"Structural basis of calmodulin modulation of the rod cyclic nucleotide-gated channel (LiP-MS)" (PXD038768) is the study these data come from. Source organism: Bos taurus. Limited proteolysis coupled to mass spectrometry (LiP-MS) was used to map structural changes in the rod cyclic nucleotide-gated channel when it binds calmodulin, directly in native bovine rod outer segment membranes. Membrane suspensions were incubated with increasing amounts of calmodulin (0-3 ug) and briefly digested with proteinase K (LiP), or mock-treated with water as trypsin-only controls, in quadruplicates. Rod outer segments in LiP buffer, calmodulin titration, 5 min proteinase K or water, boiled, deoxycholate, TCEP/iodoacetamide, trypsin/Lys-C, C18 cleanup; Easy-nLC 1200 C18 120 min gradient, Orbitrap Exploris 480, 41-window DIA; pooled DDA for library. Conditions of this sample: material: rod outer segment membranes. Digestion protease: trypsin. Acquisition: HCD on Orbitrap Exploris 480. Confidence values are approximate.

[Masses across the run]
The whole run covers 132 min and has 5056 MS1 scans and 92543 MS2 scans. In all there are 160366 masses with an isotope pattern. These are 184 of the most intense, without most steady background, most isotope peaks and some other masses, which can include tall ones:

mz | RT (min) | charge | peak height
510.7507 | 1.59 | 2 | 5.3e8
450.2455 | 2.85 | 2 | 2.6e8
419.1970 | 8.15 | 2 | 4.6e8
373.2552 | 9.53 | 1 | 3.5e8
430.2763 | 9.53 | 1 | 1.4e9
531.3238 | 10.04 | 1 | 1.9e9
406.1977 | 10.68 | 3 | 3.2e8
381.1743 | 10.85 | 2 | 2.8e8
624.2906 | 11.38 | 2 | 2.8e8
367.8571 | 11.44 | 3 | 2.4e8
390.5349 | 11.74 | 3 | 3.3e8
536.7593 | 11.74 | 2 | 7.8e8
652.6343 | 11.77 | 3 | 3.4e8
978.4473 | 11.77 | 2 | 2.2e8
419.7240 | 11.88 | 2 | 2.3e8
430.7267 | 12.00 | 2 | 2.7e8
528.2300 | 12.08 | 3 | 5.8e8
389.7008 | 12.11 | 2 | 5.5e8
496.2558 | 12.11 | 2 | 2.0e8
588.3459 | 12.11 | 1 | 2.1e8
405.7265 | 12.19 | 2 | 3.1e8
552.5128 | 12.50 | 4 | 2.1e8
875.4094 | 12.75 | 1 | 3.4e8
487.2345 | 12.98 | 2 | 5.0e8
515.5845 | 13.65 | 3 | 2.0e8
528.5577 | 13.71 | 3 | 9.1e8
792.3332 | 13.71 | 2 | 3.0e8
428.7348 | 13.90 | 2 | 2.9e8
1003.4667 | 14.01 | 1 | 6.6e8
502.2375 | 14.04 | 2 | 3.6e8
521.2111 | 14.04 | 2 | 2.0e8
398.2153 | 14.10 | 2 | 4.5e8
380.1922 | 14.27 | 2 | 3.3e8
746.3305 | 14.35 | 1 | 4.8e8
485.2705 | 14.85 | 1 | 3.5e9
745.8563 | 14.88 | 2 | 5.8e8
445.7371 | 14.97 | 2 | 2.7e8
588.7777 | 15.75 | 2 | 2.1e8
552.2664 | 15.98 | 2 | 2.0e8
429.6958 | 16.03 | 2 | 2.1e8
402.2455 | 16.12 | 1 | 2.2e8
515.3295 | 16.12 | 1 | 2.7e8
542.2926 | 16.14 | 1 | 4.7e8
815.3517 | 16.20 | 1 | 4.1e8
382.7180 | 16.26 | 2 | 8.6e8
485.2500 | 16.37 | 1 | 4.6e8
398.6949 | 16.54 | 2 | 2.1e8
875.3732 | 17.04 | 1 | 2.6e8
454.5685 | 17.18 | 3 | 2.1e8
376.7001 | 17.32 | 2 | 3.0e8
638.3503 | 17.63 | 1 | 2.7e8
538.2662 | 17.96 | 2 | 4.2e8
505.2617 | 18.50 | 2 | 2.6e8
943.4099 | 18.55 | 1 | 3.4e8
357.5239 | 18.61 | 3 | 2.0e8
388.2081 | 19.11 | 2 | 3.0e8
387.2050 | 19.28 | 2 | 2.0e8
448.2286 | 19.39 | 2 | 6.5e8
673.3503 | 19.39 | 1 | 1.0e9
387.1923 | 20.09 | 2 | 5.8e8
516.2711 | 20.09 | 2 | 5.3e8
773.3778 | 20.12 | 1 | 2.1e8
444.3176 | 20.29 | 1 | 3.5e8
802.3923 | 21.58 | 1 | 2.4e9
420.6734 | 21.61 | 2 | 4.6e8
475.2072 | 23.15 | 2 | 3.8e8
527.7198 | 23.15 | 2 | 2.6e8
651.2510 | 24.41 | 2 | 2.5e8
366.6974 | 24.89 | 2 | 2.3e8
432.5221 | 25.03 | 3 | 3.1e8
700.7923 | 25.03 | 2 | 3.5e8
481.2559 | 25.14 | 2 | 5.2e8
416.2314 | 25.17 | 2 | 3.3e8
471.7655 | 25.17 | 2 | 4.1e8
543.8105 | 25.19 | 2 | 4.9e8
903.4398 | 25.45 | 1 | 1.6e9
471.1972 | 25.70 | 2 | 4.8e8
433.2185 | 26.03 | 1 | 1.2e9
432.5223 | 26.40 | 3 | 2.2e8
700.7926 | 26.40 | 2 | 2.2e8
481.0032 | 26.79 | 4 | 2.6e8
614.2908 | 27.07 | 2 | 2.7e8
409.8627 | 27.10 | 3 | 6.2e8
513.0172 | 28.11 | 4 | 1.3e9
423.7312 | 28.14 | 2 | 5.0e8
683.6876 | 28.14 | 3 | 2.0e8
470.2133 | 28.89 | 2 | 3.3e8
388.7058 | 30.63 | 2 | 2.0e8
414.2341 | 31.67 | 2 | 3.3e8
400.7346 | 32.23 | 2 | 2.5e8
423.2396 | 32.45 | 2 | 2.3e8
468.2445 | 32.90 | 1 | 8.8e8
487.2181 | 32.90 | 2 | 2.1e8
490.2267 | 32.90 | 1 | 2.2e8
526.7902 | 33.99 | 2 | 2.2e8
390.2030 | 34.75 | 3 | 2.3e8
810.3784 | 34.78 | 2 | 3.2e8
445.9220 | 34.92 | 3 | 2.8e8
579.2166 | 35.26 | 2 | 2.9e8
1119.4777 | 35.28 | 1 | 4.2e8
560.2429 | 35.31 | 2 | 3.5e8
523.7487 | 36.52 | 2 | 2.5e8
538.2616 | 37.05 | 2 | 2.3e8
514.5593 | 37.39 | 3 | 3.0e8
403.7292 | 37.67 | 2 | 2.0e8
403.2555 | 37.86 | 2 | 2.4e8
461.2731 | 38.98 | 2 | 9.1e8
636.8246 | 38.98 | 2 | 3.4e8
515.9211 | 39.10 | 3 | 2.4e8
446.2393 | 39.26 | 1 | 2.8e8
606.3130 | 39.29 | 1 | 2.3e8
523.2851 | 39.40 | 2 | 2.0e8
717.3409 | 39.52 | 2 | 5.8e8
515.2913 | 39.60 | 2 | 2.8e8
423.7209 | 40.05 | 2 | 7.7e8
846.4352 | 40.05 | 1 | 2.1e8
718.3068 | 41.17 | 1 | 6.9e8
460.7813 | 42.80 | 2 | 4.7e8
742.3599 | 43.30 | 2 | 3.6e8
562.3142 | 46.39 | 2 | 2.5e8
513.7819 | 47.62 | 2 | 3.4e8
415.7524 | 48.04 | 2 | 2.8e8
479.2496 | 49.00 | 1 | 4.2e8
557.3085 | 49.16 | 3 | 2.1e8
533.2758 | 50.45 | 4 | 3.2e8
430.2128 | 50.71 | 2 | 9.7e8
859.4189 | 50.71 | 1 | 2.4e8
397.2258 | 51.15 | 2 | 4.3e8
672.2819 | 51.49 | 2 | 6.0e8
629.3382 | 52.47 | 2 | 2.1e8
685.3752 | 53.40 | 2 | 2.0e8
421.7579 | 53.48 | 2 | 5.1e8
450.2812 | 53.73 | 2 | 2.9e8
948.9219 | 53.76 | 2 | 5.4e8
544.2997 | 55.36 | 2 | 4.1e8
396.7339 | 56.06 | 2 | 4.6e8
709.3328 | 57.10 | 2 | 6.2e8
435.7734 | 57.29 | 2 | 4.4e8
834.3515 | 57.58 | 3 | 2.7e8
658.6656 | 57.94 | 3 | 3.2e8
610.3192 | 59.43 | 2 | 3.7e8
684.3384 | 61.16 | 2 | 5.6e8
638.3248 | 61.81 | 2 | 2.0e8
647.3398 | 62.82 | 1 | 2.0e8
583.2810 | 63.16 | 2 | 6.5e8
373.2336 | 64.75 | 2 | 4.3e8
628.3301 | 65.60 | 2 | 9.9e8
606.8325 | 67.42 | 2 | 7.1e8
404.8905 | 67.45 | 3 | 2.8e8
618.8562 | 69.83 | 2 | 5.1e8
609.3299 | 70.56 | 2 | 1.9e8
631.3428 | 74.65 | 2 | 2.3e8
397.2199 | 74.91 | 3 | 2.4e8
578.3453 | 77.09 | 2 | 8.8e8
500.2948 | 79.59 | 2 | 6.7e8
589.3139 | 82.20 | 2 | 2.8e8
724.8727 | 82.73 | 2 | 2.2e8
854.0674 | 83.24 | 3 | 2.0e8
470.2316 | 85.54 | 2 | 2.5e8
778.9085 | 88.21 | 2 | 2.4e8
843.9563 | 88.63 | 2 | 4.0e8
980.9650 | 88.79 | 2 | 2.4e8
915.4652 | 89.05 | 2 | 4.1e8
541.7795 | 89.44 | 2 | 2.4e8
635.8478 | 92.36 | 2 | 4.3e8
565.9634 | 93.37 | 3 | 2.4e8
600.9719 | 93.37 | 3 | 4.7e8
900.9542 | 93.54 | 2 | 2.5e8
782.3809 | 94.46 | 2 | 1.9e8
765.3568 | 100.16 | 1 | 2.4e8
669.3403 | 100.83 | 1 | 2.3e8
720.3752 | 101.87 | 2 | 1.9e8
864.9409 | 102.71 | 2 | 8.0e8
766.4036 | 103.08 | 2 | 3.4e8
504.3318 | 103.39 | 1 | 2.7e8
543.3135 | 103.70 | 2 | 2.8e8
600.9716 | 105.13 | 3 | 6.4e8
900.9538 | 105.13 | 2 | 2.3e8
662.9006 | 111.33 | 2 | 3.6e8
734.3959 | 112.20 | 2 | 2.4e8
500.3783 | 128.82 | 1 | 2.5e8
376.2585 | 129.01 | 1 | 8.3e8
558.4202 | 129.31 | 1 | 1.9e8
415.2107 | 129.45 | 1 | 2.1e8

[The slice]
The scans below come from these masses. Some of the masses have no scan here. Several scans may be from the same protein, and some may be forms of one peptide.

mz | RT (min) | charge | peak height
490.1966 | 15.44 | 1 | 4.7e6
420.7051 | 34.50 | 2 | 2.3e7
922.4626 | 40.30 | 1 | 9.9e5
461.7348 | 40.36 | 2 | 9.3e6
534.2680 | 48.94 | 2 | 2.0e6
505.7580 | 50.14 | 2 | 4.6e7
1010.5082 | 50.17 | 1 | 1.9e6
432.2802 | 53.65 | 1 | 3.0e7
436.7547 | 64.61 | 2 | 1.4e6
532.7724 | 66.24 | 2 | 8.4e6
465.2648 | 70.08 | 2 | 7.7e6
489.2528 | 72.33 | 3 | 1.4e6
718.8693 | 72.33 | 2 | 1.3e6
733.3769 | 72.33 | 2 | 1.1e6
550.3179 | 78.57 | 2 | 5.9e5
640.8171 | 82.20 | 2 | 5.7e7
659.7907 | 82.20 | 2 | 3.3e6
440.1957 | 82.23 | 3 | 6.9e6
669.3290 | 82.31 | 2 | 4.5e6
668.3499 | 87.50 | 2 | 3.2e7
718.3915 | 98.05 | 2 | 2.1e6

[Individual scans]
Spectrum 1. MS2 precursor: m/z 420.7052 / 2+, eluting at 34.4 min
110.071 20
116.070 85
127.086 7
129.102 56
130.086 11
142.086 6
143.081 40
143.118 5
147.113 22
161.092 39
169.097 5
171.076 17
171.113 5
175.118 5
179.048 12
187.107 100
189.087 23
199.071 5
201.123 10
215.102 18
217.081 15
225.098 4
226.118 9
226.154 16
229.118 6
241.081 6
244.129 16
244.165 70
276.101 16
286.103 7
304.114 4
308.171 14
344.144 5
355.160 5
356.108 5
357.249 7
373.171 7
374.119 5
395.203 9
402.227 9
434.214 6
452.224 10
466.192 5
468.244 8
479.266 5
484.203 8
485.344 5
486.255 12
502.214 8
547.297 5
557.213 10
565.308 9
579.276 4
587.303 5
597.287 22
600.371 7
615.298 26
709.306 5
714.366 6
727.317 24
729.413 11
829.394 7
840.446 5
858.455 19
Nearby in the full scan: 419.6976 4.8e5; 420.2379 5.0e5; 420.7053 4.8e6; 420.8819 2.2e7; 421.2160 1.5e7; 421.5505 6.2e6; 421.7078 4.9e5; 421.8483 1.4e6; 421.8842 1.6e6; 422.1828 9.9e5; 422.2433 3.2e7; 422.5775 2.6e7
Possible peptides:
1) IGLHSGPC[Carbamidomethyl] - medium, 75%
From: Retinal guanylyl cyclase 1 (GUCY2D, P55203), if the peptide is right
Ion assignments: y_1 (179.05), y_2 (276.10), y_5 (557.21), y_7 (727.32), b_2 (171.11), b_6 (565.31), y_7-H2O (709.31), y_7-H2O^2 (355.16), b_6-H2O (547.30), a_2 (143.12), imm. H (110.07)

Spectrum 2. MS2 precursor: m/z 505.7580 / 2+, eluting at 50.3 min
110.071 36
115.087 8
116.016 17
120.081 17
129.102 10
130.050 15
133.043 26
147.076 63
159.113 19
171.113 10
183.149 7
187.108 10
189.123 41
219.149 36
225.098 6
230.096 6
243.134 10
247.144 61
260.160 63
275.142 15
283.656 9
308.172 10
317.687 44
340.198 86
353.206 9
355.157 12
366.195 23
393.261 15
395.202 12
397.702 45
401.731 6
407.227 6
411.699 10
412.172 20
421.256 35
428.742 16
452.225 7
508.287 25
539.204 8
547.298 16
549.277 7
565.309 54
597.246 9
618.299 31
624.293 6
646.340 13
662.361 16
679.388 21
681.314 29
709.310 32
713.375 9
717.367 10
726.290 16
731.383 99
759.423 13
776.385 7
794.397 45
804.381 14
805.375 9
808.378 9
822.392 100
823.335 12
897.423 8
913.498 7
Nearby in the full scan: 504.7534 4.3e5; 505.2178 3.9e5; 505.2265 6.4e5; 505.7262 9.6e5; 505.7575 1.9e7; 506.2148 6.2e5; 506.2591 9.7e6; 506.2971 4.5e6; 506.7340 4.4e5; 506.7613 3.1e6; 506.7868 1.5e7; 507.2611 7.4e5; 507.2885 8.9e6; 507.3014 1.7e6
Possible peptides:
1) IGLHSGPC[Carbamidomethyl]VA - high, 99%
From: Retinal guanylyl cyclase 1 (GUCY2D, P55203)
Ion assignments: y_2 (189.12), y_9 (897.42), b_2 (171.11), b_4 (421.26), b_5 (508.29), b_6 (565.31), b_7 (662.36), b_8 (822.39), b_8^2 (411.70), y_7-H2O (709.31), y_7-H2O^2 (355.16), b_6-H2O (547.30), b_8-H2O (804.38), b_9-H2O^2 (452.23), a_4 (393.26), a_8 (794.40), int(GLH) (308.17), int(GLHS) (395.20), imm. H (110.07), imm. C(cam) (133.04)

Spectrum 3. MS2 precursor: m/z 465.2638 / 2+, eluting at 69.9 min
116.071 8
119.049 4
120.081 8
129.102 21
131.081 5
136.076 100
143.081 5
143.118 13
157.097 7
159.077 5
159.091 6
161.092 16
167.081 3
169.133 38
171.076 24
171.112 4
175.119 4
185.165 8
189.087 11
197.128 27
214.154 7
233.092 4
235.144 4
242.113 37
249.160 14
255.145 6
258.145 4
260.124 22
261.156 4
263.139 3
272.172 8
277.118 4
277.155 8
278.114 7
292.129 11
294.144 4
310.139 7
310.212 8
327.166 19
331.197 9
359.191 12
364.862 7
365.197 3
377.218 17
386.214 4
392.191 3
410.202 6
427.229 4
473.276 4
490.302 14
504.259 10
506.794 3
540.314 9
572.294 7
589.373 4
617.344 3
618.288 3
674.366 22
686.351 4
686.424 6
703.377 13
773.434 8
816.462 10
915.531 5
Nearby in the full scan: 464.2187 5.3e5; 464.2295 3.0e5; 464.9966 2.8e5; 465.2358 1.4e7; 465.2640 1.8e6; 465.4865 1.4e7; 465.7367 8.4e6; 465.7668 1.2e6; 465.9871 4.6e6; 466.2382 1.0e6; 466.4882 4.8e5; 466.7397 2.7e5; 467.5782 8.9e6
Possible peptides:
1) GVVGLTMPR - fairly high, 90%
From: Retinal guanylyl cyclase 1 (GUCY2D, P55203) (or a close relative)
Ion assignments: y_1 (175.12), y_2 (272.17), y_4 (504.26), y_5 (617.34), y_6 (674.37), y_7 (773.43), b_2 (157.10), y_2-NH3 (255.15), a_2 (129.10)

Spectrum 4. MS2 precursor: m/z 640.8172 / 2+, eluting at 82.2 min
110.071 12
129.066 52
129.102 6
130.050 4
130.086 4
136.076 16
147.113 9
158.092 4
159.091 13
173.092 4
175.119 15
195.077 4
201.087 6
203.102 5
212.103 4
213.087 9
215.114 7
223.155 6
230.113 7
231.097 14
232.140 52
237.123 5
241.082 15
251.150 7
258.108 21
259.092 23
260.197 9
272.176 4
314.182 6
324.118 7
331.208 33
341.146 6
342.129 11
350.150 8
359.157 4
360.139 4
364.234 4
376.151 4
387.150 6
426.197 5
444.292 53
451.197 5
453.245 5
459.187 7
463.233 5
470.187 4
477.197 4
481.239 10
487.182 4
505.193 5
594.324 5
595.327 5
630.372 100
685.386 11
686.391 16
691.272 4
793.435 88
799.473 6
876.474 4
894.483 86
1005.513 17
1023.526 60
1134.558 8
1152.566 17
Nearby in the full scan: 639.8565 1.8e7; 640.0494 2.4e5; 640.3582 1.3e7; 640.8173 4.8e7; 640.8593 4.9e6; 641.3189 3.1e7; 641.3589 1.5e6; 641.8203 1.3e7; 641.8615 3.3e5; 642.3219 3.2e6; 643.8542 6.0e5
Possible peptides:
1) GAEETYWLVGR - high, 99%
From: Retinal guanylyl cyclase 1 (GUCY2D, P55203)
Ion assignments: y_1 (175.12), y_2 (232.14), y_3 (331.21), y_4 (444.29), y_5 (630.37), y_6 (793.44), y_7 (894.48), y_8 (1023.53), y_9 (1152.57), b_2 (129.07), b_3 (258.11), b_4 (387.15), y_1-NH3 (158.09), y_2-NH3 (215.11), y_3-NH3 (314.18), y_7-H2O (876.47), y_8-H2O (1005.51), y_9-H2O (1134.56), b_5-H2O (470.19), a_3 (230.11), a_4 (359.16), int(AE-CO) (173.09), int(AE) (201.09), int(ET-CO) (203.10), int(ET-H2O) (213.09), int(ET) (231.10), int(EE-H2O) (241.08), int(EE) (259.09), int(EET-H2O) (342.13), int(YW) (350.15), int(EET) (360.14), int(TYW) (451.20), int(YWL) (463.23), imm. Y (136.08), imm. W (159.09)

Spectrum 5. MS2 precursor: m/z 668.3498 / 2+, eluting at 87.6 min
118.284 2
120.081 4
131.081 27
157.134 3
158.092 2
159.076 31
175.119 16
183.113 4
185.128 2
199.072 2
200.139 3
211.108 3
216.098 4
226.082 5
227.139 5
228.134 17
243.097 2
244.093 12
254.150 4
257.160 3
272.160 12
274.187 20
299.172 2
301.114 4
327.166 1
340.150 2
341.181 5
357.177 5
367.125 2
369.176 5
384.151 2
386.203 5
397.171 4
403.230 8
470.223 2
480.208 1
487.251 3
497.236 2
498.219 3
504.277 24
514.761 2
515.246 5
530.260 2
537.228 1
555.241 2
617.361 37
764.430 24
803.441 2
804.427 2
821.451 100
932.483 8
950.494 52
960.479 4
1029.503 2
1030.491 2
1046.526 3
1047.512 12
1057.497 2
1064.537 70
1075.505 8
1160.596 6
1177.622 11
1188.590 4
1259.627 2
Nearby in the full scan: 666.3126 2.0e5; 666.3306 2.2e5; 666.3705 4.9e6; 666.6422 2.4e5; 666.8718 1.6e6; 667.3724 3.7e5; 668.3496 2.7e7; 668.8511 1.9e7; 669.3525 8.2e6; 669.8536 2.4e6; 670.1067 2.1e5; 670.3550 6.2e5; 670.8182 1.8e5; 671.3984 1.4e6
Possible peptides:
1) SALNEGFLTEVR - high, 99%
From: Retinal guanylyl cyclase 1 (GUCY2D, P55203)
Ion assignments: y_1 (175.12), y_2 (274.19), y_3 (403.23), y_4 (504.28), y_5 (617.36), y_6 (764.43), y_7 (821.45), y_8 (950.49), y_9 (1064.54), y_10 (1177.62), b_2 (159.08), b_3 (272.16), b_4 (386.20), b_5 (515.25), y_1-NH3 (158.09), y_2-NH3 (257.16), y_4-NH3 (487.25), y_7-H2O (803.44), y_7-NH3 (804.43), y_8-H2O (932.48), y_9-H2O (1046.53), y_9-NH3 (1047.51), y_10-NH3 (1160.60), b_3-H2O (254.15), b_4-NH3 (369.18), b_5-H2O (497.24), b_5-NH3 (498.22), b_6-NH3 (555.24), a_2 (131.08), int(AL-CO) (157.13), int(AL) (185.13), int(LN-CO) (200.14), int(NE-CO) (216.10), int(NE-H2O) (226.08), int(LN) (228.13), int(NE) (244.09), int(ALN) (299.17), int(NEG) (301.11), int(LNE) (357.18), imm. F (120.08)

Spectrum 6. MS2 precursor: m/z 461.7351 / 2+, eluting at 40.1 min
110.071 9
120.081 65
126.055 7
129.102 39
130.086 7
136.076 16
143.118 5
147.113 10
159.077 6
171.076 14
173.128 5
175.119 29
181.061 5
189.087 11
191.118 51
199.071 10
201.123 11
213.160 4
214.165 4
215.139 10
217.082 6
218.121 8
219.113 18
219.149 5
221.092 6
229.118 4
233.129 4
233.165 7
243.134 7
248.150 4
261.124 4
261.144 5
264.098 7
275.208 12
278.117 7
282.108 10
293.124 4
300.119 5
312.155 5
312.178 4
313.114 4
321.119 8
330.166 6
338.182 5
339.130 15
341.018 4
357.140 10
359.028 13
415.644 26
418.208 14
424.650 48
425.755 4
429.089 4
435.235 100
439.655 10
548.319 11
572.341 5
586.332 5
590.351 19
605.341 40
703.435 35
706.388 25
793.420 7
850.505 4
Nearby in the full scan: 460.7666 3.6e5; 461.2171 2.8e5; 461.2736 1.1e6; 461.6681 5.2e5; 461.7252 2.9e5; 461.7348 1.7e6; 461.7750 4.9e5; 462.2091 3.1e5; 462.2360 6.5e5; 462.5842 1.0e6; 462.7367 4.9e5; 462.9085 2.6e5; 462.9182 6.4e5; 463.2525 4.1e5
Possible peptides:
1) ESTGLPYR - high, 99%
From: Retinal guanylyl cyclase 1 (GUCY2D, P55203) (or a close relative)
Ion assignments: y_1 (175.12), y_2 (338.18), y_3 (435.24), y_4 (548.32), y_5 (605.34), y_6 (706.39), y_7 (793.42), b_2 (217.08), y_3-NH3 (418.21), b_2-H2O (199.07), b_3-H2O (300.12), b_4-H2O (357.14), a_2 (189.09), imm. Y (136.08)

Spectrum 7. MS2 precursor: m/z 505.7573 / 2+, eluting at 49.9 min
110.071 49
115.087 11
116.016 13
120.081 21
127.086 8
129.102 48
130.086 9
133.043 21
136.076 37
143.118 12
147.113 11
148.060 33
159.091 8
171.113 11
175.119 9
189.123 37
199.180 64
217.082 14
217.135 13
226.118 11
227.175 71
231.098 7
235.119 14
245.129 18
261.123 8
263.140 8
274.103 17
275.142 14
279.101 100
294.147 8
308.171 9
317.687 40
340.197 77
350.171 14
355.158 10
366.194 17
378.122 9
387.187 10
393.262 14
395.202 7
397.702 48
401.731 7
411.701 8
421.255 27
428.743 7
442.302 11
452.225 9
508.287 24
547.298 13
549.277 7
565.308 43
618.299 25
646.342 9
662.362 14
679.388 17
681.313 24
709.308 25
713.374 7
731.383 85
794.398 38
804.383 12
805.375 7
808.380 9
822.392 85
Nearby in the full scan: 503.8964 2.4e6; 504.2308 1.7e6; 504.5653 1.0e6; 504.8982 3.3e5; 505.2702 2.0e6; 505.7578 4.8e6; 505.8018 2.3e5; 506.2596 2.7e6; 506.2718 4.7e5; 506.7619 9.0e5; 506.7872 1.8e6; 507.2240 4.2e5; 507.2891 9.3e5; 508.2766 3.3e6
The same precursor as scan 2 and at about the same time. The peaks in common include scan 2's b_2, b_4, b_5, b_6, b_7, b_8, b_8^2 and y_2.
Possible peptides:
1) IGLHSGPC[Carbamidomethyl]VA - high, 99%
From: Retinal guanylyl cyclase 1 (GUCY2D, P55203)
Ion assignments: y_2 (189.12), b_2 (171.11), b_4 (421.26), b_5 (508.29), b_6 (565.31), b_7 (662.36), b_8 (822.39), b_8^2 (411.70), y_7-H2O (709.31), y_7-H2O^2 (355.16), b_6-H2O (547.30), b_8-H2O (804.38), b_9-H2O^2 (452.23), a_2 (143.12), a_4 (393.26), a_8 (794.40), int(GLH) (308.17), int(GLHS) (395.20), imm. H (110.07), imm. C(cam) (133.04)

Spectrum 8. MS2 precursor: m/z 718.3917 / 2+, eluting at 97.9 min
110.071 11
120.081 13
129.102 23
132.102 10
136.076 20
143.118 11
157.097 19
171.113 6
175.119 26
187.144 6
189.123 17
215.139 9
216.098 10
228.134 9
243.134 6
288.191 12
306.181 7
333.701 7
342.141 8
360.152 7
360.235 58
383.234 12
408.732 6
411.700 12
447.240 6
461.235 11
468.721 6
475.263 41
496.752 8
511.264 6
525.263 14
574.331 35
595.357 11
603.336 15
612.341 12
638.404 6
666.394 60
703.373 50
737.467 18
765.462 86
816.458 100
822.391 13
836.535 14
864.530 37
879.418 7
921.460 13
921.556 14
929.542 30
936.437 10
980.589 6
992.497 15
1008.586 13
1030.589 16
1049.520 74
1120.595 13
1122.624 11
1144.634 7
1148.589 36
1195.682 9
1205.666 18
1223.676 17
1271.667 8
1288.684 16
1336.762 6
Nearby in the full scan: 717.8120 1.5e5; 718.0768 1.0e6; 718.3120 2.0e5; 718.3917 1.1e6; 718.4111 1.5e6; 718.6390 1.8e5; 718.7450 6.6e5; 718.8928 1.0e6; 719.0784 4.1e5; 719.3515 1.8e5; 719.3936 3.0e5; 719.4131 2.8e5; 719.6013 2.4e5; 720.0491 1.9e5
Compared with scan 2, the neutral mass is about 425.27 Da heavier. The peaks in common include scan 2's b_2, b_8 and b_8^2.
Possible peptides:
1) IGLHSGPC[Carbamidomethyl]VAGVVGL - high, 99%
From: Retinal guanylyl cyclase 1 (GUCY2D, P55203)
Ion assignments: y_1 (132.10), y_2 (189.12), y_3 (288.19), b_2 (171.11), b_8 (822.39), b_8^2 (411.70), b_9 (921.46), b_9^2 (461.24), b_10 (992.50), b_10^2 (496.75), b_11 (1049.52), b_11^2 (525.26), b_12 (1148.59), a_2 (143.12), a_12 (1120.60), int(VAG) (228.13), imm. H (110.07)

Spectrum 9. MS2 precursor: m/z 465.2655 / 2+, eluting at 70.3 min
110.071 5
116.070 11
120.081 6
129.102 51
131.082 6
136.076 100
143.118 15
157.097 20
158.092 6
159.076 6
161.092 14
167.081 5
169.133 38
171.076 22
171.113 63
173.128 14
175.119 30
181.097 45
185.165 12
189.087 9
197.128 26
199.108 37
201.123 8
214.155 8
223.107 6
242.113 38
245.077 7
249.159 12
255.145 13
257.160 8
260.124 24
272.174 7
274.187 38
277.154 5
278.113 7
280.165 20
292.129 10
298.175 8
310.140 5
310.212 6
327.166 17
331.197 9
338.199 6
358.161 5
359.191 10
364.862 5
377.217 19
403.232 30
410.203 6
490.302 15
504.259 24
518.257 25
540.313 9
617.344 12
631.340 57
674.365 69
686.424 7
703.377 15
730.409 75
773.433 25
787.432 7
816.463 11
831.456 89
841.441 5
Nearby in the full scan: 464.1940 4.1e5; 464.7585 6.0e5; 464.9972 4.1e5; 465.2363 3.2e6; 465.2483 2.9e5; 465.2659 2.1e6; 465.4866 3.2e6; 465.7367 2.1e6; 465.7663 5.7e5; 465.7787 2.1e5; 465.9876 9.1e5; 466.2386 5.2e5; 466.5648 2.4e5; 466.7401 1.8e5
Same precursor as scan 3 and at about the same time. The peaks in common include that scan's b_2, y_1, y_2, y_4, y_5, y_6 and y_7.
Possible peptides:
1) GVVGLTMPR - high, 99%
From: Retinal guanylyl cyclase 1 (GUCY2D, P55203) (or a close relative)
Ion assignments: y_1 (175.12), y_2 (272.17), y_4 (504.26), y_5 (617.34), y_6 (674.37), y_7 (773.43), b_2 (157.10), y_1-NH3 (158.09), y_2-NH3 (255.15), a_2 (129.10)

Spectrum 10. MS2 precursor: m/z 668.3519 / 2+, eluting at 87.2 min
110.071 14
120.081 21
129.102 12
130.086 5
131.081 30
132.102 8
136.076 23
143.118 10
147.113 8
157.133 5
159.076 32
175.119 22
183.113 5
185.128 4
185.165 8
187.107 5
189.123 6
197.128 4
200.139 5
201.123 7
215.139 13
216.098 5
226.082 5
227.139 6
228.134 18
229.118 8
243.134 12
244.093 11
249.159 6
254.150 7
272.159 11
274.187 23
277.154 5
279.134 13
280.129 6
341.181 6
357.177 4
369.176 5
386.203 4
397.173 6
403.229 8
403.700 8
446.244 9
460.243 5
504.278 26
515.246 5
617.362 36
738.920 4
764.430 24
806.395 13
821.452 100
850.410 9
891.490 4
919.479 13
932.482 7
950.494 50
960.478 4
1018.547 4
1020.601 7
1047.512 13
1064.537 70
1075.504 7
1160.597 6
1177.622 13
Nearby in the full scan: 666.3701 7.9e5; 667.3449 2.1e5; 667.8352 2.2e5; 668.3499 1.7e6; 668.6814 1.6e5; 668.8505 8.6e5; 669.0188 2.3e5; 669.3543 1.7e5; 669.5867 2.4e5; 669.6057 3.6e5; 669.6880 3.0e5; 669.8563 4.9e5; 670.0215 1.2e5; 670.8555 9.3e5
The same precursor as scan 5 and at about the same time. Recurring here: scan 5's y_3, y_4, y_5, y_6, y_7, y_8, y_9 and y_10.
Possible peptides:
1) SALNEGFLTEVR - high, 99%
From: Retinal guanylyl cyclase 1 (GUCY2D, P55203)
Ion assignments: y_1 (175.12), y_2 (274.19), y_3 (403.23), y_4 (504.28), y_5 (617.36), y_6 (764.43), y_7 (821.45), y_8 (950.49), y_9 (1064.54), y_10 (1177.62), b_2 (159.08), b_3 (272.16), b_4 (386.20), b_5 (515.25), y_8-H2O (932.48), y_9-NH3 (1047.51), y_10-NH3 (1160.60), b_3-H2O (254.15), b_4-NH3 (369.18), a_2 (131.08), int(AL-CO) (157.13), int(AL) (185.13), int(LT-H2O) (197.13), int(LN-CO) (200.14), int(EV-CO) (201.12), int(LT) (215.14), int(NE-CO) (216.10), int(NE-H2O) (226.08), int(LN) (228.13), int(EV) (229.12), int(NE) (244.09), int(LNE) (357.18), imm. F (120.08)

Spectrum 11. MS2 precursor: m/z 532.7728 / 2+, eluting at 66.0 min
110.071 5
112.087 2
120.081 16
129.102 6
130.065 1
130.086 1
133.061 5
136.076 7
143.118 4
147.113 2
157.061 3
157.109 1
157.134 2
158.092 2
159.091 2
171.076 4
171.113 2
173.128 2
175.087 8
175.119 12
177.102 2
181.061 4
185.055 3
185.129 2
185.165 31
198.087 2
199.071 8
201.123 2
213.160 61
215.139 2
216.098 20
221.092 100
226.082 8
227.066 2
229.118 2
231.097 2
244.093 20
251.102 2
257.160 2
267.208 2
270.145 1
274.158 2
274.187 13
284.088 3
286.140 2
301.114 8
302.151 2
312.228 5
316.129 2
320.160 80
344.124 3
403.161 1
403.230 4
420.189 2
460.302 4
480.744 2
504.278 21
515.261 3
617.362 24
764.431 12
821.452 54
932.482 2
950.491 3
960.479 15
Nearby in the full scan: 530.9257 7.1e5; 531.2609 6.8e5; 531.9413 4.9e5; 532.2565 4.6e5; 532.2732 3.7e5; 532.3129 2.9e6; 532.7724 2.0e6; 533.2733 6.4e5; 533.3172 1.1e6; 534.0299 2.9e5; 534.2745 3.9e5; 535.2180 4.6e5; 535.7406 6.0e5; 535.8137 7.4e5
Compared with scan 5, the neutral mass is about 271.15 Da lighter. Shared peaks include that scan's y_1, y_2, y_3, y_4, y_5, y_6, y_7 and y_8. Moved by the same mass: scan 5's b_5 to 244.09 (b_2 here).
Possible peptides:
1) NEGFLTEVR - high, 99%
From: Retinal guanylyl cyclase 1 (GUCY2D, P55203)
Ion assignments: y_1 (175.12), y_2 (274.19), y_3 (403.23), y_4 (504.28), y_5 (617.36), y_6 (764.43), y_7 (821.45), y_8 (950.49), b_2 (244.09), b_3 (301.11), y_1-H2O (157.11), y_1-NH3 (158.09), y_2-NH3 (257.16), y_8-H2O (932.48), b_2-H2O (226.08), b_2-NH3 (227.07), b_3-NH3 (284.09), a_2 (216.10), imm. R-NH3 (112.09), imm. F (120.08)

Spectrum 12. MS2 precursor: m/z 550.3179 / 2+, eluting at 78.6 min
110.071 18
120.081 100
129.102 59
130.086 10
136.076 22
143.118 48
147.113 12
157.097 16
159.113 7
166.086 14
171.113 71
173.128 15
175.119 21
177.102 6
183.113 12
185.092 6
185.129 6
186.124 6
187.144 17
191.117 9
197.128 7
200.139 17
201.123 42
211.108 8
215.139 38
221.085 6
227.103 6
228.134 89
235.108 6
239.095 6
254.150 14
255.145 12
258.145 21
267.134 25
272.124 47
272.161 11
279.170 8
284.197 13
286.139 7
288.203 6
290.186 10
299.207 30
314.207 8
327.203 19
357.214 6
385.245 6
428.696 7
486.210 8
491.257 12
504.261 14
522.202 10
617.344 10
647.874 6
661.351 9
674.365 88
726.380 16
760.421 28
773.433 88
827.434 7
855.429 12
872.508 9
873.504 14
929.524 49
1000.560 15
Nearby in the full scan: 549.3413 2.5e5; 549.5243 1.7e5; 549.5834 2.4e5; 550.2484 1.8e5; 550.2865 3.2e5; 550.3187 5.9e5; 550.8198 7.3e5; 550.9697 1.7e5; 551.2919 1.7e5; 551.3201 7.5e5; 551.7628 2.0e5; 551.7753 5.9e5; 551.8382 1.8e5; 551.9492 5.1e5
Compared with scan 9, the neutral mass is about 170.10 Da heavier. Recurring here: that scan's y_1, y_4, y_5, y_6 and y_7. Moved by the same mass: scan 9's b_2 to 327.20 (b_4 here).
Possible peptides:
1) VAGVVGLTMPR - high, 99%
From: Retinal guanylyl cyclase 1 (GUCY2D, P55203) (or a close relative)
Ion assignments: y_1 (175.12), y_4 (504.26), y_5 (617.34), y_6 (674.37), y_7 (773.43), y_8 (872.51), y_9 (929.52), y_10 (1000.56), b_2 (171.11), b_3 (228.13), b_4 (327.20), y_2-NH3 (255.15), a_2 (143.12), a_3 (200.14), a_4 (299.21), int(GV-CO) (129.10), int(GV) (157.10), int(LT-CO) (187.14), int(LT-H2O) (197.13), int(LT) (215.14), int(GLT-H2O) (254.15), int(GLT) (272.16)

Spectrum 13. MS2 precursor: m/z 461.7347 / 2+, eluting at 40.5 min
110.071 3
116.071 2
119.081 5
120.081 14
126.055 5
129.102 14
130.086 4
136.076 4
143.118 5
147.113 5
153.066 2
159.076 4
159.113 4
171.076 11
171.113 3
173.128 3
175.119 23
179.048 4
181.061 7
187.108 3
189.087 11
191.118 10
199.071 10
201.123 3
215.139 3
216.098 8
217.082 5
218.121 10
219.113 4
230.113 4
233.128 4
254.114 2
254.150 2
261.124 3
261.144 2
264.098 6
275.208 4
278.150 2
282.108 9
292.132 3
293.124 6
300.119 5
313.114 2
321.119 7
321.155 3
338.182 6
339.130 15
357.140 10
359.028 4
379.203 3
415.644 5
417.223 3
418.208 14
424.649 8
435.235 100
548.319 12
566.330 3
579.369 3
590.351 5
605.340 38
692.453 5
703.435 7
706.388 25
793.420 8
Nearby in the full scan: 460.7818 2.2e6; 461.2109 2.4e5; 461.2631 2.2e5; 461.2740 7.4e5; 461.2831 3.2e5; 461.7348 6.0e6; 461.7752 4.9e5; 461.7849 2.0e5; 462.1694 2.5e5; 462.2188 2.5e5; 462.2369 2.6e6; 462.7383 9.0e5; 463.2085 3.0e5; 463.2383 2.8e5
The same precursor as scan 6 and at about the same time. Recurring here: that scan's b_2, y_1, y_2, y_3, y_4, y_5, y_6 and y_7.
Possible peptides:
1) ESTGLPYR - high, 99%
From: Retinal guanylyl cyclase 1 (GUCY2D, P55203) (or a close relative)
Ion assignments: y_1 (175.12), y_2 (338.18), y_3 (435.24), y_4 (548.32), y_5 (605.34), y_6 (706.39), y_7 (793.42), b_2 (217.08), y_2-NH3 (321.16), y_3-H2O (417.22), y_3-NH3 (418.21), b_2-H2O (199.07), b_3-H2O (300.12), b_4-H2O (357.14), a_2 (189.09), int(GL-CO) (143.12), int(TG) (159.08), int(GL) (171.11), int(PY-CO) (233.13), int(PY) (261.12), imm. Y (136.08)

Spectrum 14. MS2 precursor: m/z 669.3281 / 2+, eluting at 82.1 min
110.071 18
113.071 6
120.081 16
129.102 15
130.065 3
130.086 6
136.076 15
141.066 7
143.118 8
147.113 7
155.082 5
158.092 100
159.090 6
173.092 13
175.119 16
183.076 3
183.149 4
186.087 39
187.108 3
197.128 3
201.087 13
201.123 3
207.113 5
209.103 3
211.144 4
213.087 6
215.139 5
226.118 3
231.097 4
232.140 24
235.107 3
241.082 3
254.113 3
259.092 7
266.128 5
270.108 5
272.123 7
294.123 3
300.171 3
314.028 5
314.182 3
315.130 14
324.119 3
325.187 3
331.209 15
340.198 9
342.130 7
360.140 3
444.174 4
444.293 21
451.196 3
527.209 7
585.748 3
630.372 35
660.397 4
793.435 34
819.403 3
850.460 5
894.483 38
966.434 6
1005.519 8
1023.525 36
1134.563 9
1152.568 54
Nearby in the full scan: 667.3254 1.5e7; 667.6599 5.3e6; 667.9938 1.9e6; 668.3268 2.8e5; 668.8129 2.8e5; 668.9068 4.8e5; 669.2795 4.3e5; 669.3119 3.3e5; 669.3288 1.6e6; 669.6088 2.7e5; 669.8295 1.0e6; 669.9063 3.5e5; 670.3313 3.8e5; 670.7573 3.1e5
Against scan 4, the neutral mass is about 57.02 Da heavier. Shared peaks include scan 4's y_2, y_3, y_4, y_5, y_6, y_7, y_8 and y_9. Moved by the same mass: that scan's b_2 to 186.09, b_3 to 315.13, b_4 to 444.17.
Possible peptides:
1) [Carbamidomethyl]-GAEETYWLVGR - medium, 70%
From: Retinal guanylyl cyclase 1 (GUCY2D, P55203), if the peptide is right
Ion assignments: y_1 (175.12), y_2 (232.14), y_3 (331.21), y_4 (444.29), y_5 (630.37), y_6 (793.44), y_7 (894.48), y_8 (1023.53), y_9 (1152.57), b_2 (186.09), b_3 (315.13), b_4 (444.17), y_3-NH3 (314.18), y_8-H2O (1005.52), y_9-H2O (1134.56), b_5-H2O (527.21), a_2 (158.09), int(AE-CO) (173.09), int(AE-H2O) (183.08), int(AE) (201.09), int(ET-H2O) (213.09), int(ET) (231.10), int(EE-H2O) (241.08), int(EE) (259.09), int(WL) (300.17), int(EET-H2O) (342.13), int(EET) (360.14), int(TYW) (451.20), imm. Y (136.08), imm. W (159.09)

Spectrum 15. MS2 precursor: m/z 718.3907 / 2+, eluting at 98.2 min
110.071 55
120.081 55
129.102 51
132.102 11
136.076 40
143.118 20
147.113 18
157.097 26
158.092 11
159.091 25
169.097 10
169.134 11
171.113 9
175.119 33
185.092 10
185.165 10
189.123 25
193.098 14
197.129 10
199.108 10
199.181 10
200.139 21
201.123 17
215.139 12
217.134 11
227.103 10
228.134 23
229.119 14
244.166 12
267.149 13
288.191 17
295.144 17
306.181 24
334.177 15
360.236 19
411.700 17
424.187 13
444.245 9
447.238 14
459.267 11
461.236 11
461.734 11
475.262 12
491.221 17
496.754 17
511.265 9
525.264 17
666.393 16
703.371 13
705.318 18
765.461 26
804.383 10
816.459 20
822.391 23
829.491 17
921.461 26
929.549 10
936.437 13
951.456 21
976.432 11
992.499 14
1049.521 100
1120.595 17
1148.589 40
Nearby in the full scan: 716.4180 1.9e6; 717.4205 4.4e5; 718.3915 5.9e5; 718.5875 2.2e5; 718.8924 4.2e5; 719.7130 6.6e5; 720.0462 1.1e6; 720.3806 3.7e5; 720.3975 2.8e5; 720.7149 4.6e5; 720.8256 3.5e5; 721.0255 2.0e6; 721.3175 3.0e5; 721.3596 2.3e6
The same precursor as scan 8 and at about the same time. Shared peaks include that scan's b_10, b_10^2, b_11, b_11^2, b_12, y_1, y_2 and y_3.
Possible peptides:
1) IGLHSGPC[Carbamidomethyl]VAGVVGL - high, 99%
From: Retinal guanylyl cyclase 1 (GUCY2D, P55203)
Ion assignments: y_1 (132.10), y_2 (189.12), y_3 (288.19), b_2 (171.11), b_8 (822.39), b_8^2 (411.70), b_9 (921.46), b_9^2 (461.24), b_10 (992.50), b_10^2 (496.75), b_11 (1049.52), b_11^2 (525.26), b_12 (1148.59), b_8-H2O (804.38), a_2 (143.12), a_12 (1120.60), int(VAG) (228.13), imm. H (110.07), b_9^2+i (461.73)

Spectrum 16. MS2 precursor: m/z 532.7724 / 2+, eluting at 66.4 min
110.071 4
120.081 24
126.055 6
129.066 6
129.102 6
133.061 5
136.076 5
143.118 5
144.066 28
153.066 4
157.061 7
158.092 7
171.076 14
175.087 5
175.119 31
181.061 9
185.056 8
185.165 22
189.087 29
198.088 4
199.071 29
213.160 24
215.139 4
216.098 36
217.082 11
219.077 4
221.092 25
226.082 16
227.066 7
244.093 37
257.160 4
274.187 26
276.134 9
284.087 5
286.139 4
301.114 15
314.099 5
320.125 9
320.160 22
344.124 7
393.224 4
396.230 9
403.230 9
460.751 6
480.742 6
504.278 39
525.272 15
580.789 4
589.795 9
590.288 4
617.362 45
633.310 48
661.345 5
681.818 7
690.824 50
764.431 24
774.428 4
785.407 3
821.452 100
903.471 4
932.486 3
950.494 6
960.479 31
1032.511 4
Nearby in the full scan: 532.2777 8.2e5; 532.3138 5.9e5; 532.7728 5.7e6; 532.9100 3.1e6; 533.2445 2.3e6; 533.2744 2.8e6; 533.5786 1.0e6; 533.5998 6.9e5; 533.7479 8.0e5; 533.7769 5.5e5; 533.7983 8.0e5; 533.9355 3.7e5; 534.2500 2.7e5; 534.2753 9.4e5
Same precursor as scan 11 and at about the same time. The peaks in common include that scan's y_1, y_2, y_3, y_4, y_5, y_6, y_7 and y_8.
Possible peptides:
1) NEGFLTEVR - high, 99%
From: Retinal guanylyl cyclase 1 (GUCY2D, P55203)
Ion assignments: y_1 (175.12), y_2 (274.19), y_3 (403.23), y_4 (504.28), y_5 (617.36), y_6 (764.43), y_7 (821.45), y_8 (950.49), b_2 (244.09), b_3 (301.11), y_1-NH3 (158.09), y_2-NH3 (257.16), y_8-H2O (932.49), b_2-H2O (226.08), b_2-NH3 (227.07), b_3-NH3 (284.09), a_2 (216.10), int(LT) (215.14), imm. F (120.08)

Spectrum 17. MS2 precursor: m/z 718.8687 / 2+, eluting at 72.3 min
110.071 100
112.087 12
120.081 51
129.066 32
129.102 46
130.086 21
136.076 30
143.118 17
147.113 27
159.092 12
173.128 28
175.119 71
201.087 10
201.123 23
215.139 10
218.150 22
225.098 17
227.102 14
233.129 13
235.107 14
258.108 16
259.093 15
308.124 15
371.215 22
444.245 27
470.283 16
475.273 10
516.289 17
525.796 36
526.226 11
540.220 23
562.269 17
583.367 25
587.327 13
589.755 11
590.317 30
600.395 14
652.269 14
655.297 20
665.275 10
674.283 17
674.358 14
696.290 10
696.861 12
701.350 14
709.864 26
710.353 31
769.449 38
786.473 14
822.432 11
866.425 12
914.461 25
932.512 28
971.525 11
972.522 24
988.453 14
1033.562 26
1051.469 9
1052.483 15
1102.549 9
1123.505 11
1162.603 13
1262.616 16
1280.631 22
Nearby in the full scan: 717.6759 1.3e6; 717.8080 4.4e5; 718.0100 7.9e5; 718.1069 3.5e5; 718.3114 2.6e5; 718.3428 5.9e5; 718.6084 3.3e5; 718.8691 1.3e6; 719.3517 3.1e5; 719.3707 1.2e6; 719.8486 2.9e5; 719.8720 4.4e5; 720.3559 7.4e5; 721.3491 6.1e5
Relative to scan 4, this peptide measures about 156.10 Da heavier. Recurring here: scan 4's b_2, b_3 and y_1. Shifted by that mass: scan 4's y_4 to 600.40 (y_5 here), y_5 to 786.47 (y_6 here).
Possible peptides:
1) GAEETYWLVGRR - high, 99%
From: Retinal guanylyl cyclase 1 (GUCY2D, P55203)
Ion assignments: y_1 (175.12), y_5 (600.40), y_6 (786.47), y_7^2 (475.27), y_8^2 (525.80), y_9^2 (590.32), b_2 (129.07), b_3 (258.11), b_11 (1262.62), y_3-NH3 (371.22), y_4-NH3 (470.28), y_5-NH3 (583.37), y_6-NH3 (769.45), y_7-NH3 (932.51), y_8-NH3 (1033.56), y_9-NH3 (1162.60), precursor-H2O^2 (709.86), precursor-NH3^2 (710.35), imm. R-NH3 (112.09), imm. Y (136.08), imm. W (159.09)

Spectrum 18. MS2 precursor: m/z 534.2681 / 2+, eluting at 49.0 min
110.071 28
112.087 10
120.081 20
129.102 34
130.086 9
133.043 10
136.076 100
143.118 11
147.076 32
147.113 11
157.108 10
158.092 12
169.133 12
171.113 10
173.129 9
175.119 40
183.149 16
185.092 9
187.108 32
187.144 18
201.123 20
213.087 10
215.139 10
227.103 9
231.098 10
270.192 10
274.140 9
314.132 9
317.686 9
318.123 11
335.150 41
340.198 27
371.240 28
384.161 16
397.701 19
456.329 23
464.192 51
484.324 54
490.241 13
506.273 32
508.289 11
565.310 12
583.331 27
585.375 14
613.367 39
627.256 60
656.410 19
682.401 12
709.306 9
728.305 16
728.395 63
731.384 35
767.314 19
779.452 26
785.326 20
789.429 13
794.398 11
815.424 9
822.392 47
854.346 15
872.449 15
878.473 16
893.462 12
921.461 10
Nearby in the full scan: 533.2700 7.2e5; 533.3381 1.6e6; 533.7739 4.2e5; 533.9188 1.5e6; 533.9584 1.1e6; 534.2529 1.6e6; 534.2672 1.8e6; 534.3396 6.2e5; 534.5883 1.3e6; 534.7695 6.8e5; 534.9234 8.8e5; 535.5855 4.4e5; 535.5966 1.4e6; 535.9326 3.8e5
Relative to scan 2, the neutral mass is about 57.02 Da heavier. The peaks in common include that scan's b_2, b_5, b_6 and b_8.
Possible peptides:
1) IGLHSGPC[Carbamidomethyl]VAG - medium, 75%
From: Retinal guanylyl cyclase 1 (GUCY2D, P55203), if the peptide is right
Ion assignments: y_2 (147.08), b_2 (171.11), b_5 (508.29), b_6 (565.31), b_8 (822.39), b_9 (921.46), a_2 (143.12), a_8 (794.40), a_9 (893.46), imm. H (110.07), imm. C(cam) (133.04)

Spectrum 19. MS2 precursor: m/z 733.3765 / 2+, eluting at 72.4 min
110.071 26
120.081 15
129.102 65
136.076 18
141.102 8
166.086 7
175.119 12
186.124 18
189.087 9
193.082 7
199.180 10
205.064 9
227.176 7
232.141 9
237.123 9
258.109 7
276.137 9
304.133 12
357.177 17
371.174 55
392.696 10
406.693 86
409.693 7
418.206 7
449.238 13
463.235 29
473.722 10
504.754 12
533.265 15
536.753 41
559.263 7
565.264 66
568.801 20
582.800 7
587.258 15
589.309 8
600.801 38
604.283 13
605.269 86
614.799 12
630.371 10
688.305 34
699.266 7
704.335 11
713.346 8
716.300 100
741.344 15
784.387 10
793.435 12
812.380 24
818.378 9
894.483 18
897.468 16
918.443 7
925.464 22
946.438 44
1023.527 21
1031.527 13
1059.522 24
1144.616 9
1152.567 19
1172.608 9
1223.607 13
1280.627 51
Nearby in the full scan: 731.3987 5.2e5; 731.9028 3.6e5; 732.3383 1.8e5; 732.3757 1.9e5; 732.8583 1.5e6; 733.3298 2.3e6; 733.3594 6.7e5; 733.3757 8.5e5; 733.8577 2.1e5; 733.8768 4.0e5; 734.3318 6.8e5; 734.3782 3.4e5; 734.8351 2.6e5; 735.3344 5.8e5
Against scan 4, the neutral mass is about 185.12 Da heavier. The peaks in common include that scan's y_1, y_2, y_5, y_6, y_7, y_8 and y_9.
Possible peptides:
1) GKGAEETYWLVGR - high, 99%
From: Retinal guanylyl cyclase 1 (GUCY2D, P55203)
Ion assignments: y_1 (175.12), y_2 (232.14), y_5 (630.37), y_6 (793.44), y_7 (894.48), y_8 (1023.53), y_9 (1152.57), y_10 (1223.61), y_11 (1280.63), b_2 (186.12), b_10-H2O^2 (559.26), imm. Y (136.08)

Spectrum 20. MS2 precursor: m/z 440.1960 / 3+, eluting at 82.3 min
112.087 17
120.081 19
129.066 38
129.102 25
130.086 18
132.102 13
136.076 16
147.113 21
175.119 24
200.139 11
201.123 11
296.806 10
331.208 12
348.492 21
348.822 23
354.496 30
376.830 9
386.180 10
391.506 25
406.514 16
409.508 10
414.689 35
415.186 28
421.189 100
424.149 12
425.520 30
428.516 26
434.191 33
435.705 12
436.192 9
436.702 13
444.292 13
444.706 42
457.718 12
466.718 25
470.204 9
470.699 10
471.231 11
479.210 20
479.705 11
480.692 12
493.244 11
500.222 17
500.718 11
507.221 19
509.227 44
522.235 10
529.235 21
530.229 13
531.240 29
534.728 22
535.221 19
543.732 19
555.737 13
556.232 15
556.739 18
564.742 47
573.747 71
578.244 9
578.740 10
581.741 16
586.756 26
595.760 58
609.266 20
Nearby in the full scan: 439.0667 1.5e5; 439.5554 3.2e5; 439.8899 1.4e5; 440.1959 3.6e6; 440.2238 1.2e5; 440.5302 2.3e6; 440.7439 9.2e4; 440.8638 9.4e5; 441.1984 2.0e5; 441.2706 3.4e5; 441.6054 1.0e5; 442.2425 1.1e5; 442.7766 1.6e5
Compared with scan 4, this peptide measures about 37.95 Da heavier. The peaks in common include that scan's b_2, y_1, y_3 and y_4.
Possible peptides:
1) GAEETYWLVGR with a calcium ion in place of two protons (+37.947 Da) (unlocalised) - fairly high, 90%
From: Retinal guanylyl cyclase 1 (GUCY2D, P55203)
Ion assignments: y_1 (175.12), y_3 (331.21), y_4 (444.29), y_8^2 (531.24), y_8^3 (354.50), y_9^2 (595.76), y_10^3 (421.19), b_2 (129.07), y_8-H2O^2 (522.24), y_9-H2O^2 (586.76), precursor-H2O^3 (434.19), imm. R-NH3 (112.09), imm. Y (136.08)

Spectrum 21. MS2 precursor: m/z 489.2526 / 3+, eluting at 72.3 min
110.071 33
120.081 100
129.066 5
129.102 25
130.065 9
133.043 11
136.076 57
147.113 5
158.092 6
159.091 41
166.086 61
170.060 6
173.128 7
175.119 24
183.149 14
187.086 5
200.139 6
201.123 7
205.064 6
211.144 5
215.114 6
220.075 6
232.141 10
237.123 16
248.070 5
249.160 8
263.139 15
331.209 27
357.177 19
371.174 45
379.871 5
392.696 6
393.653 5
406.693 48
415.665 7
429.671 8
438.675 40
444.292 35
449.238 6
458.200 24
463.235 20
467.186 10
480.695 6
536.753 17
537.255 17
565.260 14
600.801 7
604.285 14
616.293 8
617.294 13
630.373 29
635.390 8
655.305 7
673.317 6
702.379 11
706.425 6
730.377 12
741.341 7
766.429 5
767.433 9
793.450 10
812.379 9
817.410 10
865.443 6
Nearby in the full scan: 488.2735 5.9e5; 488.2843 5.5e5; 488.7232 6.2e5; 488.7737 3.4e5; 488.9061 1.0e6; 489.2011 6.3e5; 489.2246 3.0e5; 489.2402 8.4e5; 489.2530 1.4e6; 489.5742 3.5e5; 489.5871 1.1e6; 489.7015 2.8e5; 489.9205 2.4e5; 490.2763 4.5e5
The same neutral mass as scan 19, at another charge and at about the same time. Recurring here: that scan's y_1, y_2 and y_5.
Possible peptides:
1) GKGAEETYWLVGR - high, 99%
From: Retinal guanylyl cyclase 1 (GUCY2D, P55203)
Ion assignments: y_1 (175.12), y_2 (232.14), y_3 (331.21), y_4 (444.29), y_5 (630.37), b_7 (673.32), y_1-NH3 (158.09), y_2-NH3 (215.11), b_7-H2O (655.31), int(YWL) (463.24), imm. Y (136.08), imm. W (159.09)

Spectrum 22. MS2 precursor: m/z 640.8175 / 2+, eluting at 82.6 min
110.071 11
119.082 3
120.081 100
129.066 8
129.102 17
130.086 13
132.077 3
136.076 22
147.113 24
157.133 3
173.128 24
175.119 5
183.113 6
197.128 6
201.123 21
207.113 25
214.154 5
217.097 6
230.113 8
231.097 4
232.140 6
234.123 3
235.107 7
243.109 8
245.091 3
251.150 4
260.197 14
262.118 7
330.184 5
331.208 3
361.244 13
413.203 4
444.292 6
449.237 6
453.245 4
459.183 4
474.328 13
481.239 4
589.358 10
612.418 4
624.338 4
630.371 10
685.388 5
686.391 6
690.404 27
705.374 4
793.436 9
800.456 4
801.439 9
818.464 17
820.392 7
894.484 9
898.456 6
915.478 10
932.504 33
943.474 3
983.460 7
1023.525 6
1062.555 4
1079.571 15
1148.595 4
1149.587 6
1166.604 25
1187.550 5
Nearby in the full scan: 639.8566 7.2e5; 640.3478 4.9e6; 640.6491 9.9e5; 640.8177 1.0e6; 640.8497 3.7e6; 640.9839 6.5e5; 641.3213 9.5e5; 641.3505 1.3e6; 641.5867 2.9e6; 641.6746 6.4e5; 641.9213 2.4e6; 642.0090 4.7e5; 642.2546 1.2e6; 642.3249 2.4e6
Same precursor as scan 4 and at about the same time. Shared peaks include scan 4's y_1, y_2, y_3, y_4, y_5, y_6, y_7 and y_8.
Possible peptides:
1) GAEETYWLVGR - fairly high, 90%
From: Retinal guanylyl cyclase 1 (GUCY2D, P55203)
Ion assignments: y_1 (175.12), y_2 (232.14), y_3 (331.21), y_4 (444.29), y_5 (630.37), y_6 (793.44), y_7 (894.48), y_8 (1023.53), b_2 (129.07), a_3 (230.11), imm. Y (136.08)

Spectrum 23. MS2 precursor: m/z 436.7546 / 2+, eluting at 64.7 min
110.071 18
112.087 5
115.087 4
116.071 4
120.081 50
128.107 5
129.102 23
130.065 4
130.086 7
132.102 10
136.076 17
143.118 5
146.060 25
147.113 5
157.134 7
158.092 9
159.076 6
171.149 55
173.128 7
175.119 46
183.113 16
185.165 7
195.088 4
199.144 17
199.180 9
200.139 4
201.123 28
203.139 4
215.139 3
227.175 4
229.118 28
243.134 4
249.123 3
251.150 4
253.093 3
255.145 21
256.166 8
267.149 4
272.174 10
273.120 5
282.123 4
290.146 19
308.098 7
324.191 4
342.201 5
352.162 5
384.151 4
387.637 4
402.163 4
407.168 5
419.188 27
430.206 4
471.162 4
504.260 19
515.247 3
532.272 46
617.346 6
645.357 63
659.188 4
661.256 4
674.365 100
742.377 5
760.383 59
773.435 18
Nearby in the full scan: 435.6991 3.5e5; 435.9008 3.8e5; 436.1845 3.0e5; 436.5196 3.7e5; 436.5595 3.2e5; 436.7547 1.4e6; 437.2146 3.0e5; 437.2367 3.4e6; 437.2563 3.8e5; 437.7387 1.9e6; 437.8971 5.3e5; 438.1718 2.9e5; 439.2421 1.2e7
Against scan 3, this peptide measures about 57.02 Da lighter. Recurring here: that scan's y_1, y_2, y_4, y_5, y_6 and y_7.
Possible peptides:
1) VVGLTMPR - high, 99%
From: Retinal guanylyl cyclase 1 (GUCY2D, P55203) (or a close relative)
Ion assignments: y_1 (175.12), y_2 (272.17), y_4 (504.26), y_5 (617.35), y_6 (674.37), y_7 (773.44), b_2 (199.14), b_3 (256.17), y_1-NH3 (158.09), y_2-NH3 (255.15), a_2 (171.15), imm. R-NH3 (112.09)

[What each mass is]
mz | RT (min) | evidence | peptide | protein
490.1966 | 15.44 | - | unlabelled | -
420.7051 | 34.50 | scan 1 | IGLHSGPC[Carbamidomethyl] (uncertain) | GUCY2D, if the peptide is right
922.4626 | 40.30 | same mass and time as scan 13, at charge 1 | ESTGLPYR | GUCY2D (or a close relative)
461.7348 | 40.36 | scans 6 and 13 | ESTGLPYR | GUCY2D (or a close relative)
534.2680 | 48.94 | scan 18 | IGLHSGPC[Carbamidomethyl]VAG (uncertain) | GUCY2D, if the peptide is right
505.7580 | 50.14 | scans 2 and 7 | IGLHSGPC[Carbamidomethyl]VA | GUCY2D
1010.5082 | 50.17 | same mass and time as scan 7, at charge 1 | IGLHSGPC[Carbamidomethyl]VA | GUCY2D
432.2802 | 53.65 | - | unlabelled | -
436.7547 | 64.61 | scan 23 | VVGLTMPR | GUCY2D (or a close relative)
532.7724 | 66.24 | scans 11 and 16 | NEGFLTEVR | GUCY2D
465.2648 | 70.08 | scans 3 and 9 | GVVGLTMPR | GUCY2D (or a close relative)
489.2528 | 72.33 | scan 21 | GKGAEETYWLVGR | GUCY2D
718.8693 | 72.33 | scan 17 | GAEETYWLVGRR | GUCY2D
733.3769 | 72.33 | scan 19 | GKGAEETYWLVGR | GUCY2D
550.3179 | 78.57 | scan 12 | VAGVVGLTMPR | GUCY2D (or a close relative)
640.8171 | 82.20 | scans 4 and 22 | GAEETYWLVGR | GUCY2D
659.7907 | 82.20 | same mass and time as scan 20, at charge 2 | GAEETYWLVGR with a calcium ion in place of two protons (+37.947 Da) (unlocalised) | GUCY2D
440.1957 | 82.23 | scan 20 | GAEETYWLVGR and a calcium ion in place of two protons (+37.947 Da), position not fixed by the fragments | GUCY2D
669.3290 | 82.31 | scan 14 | [Carbamidomethyl]-GAEETYWLVGR (uncertain) | GUCY2D, if the peptide is right
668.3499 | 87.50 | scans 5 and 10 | SALNEGFLTEVR | GUCY2D
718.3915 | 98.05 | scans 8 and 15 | IGLHSGPC[Carbamidomethyl]VAGVVGL | GUCY2D

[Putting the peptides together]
- Scans 2, 3, 4, 5, 6, 7, 8, 9, 10, 11, 12, 13, 15, 16, 17, 19, 20, 21, 22 and 23: 11 peptides of Retinal guanylyl cyclase 1 (GUCY2D, P55203). These scans cover residues 982-1000, 1015-1022, 1034-1045 and 1052-1065 of its 1110 residues. 4 of the peptides could also come from a close relative. Scans 1, 14 and 18 may belong here too.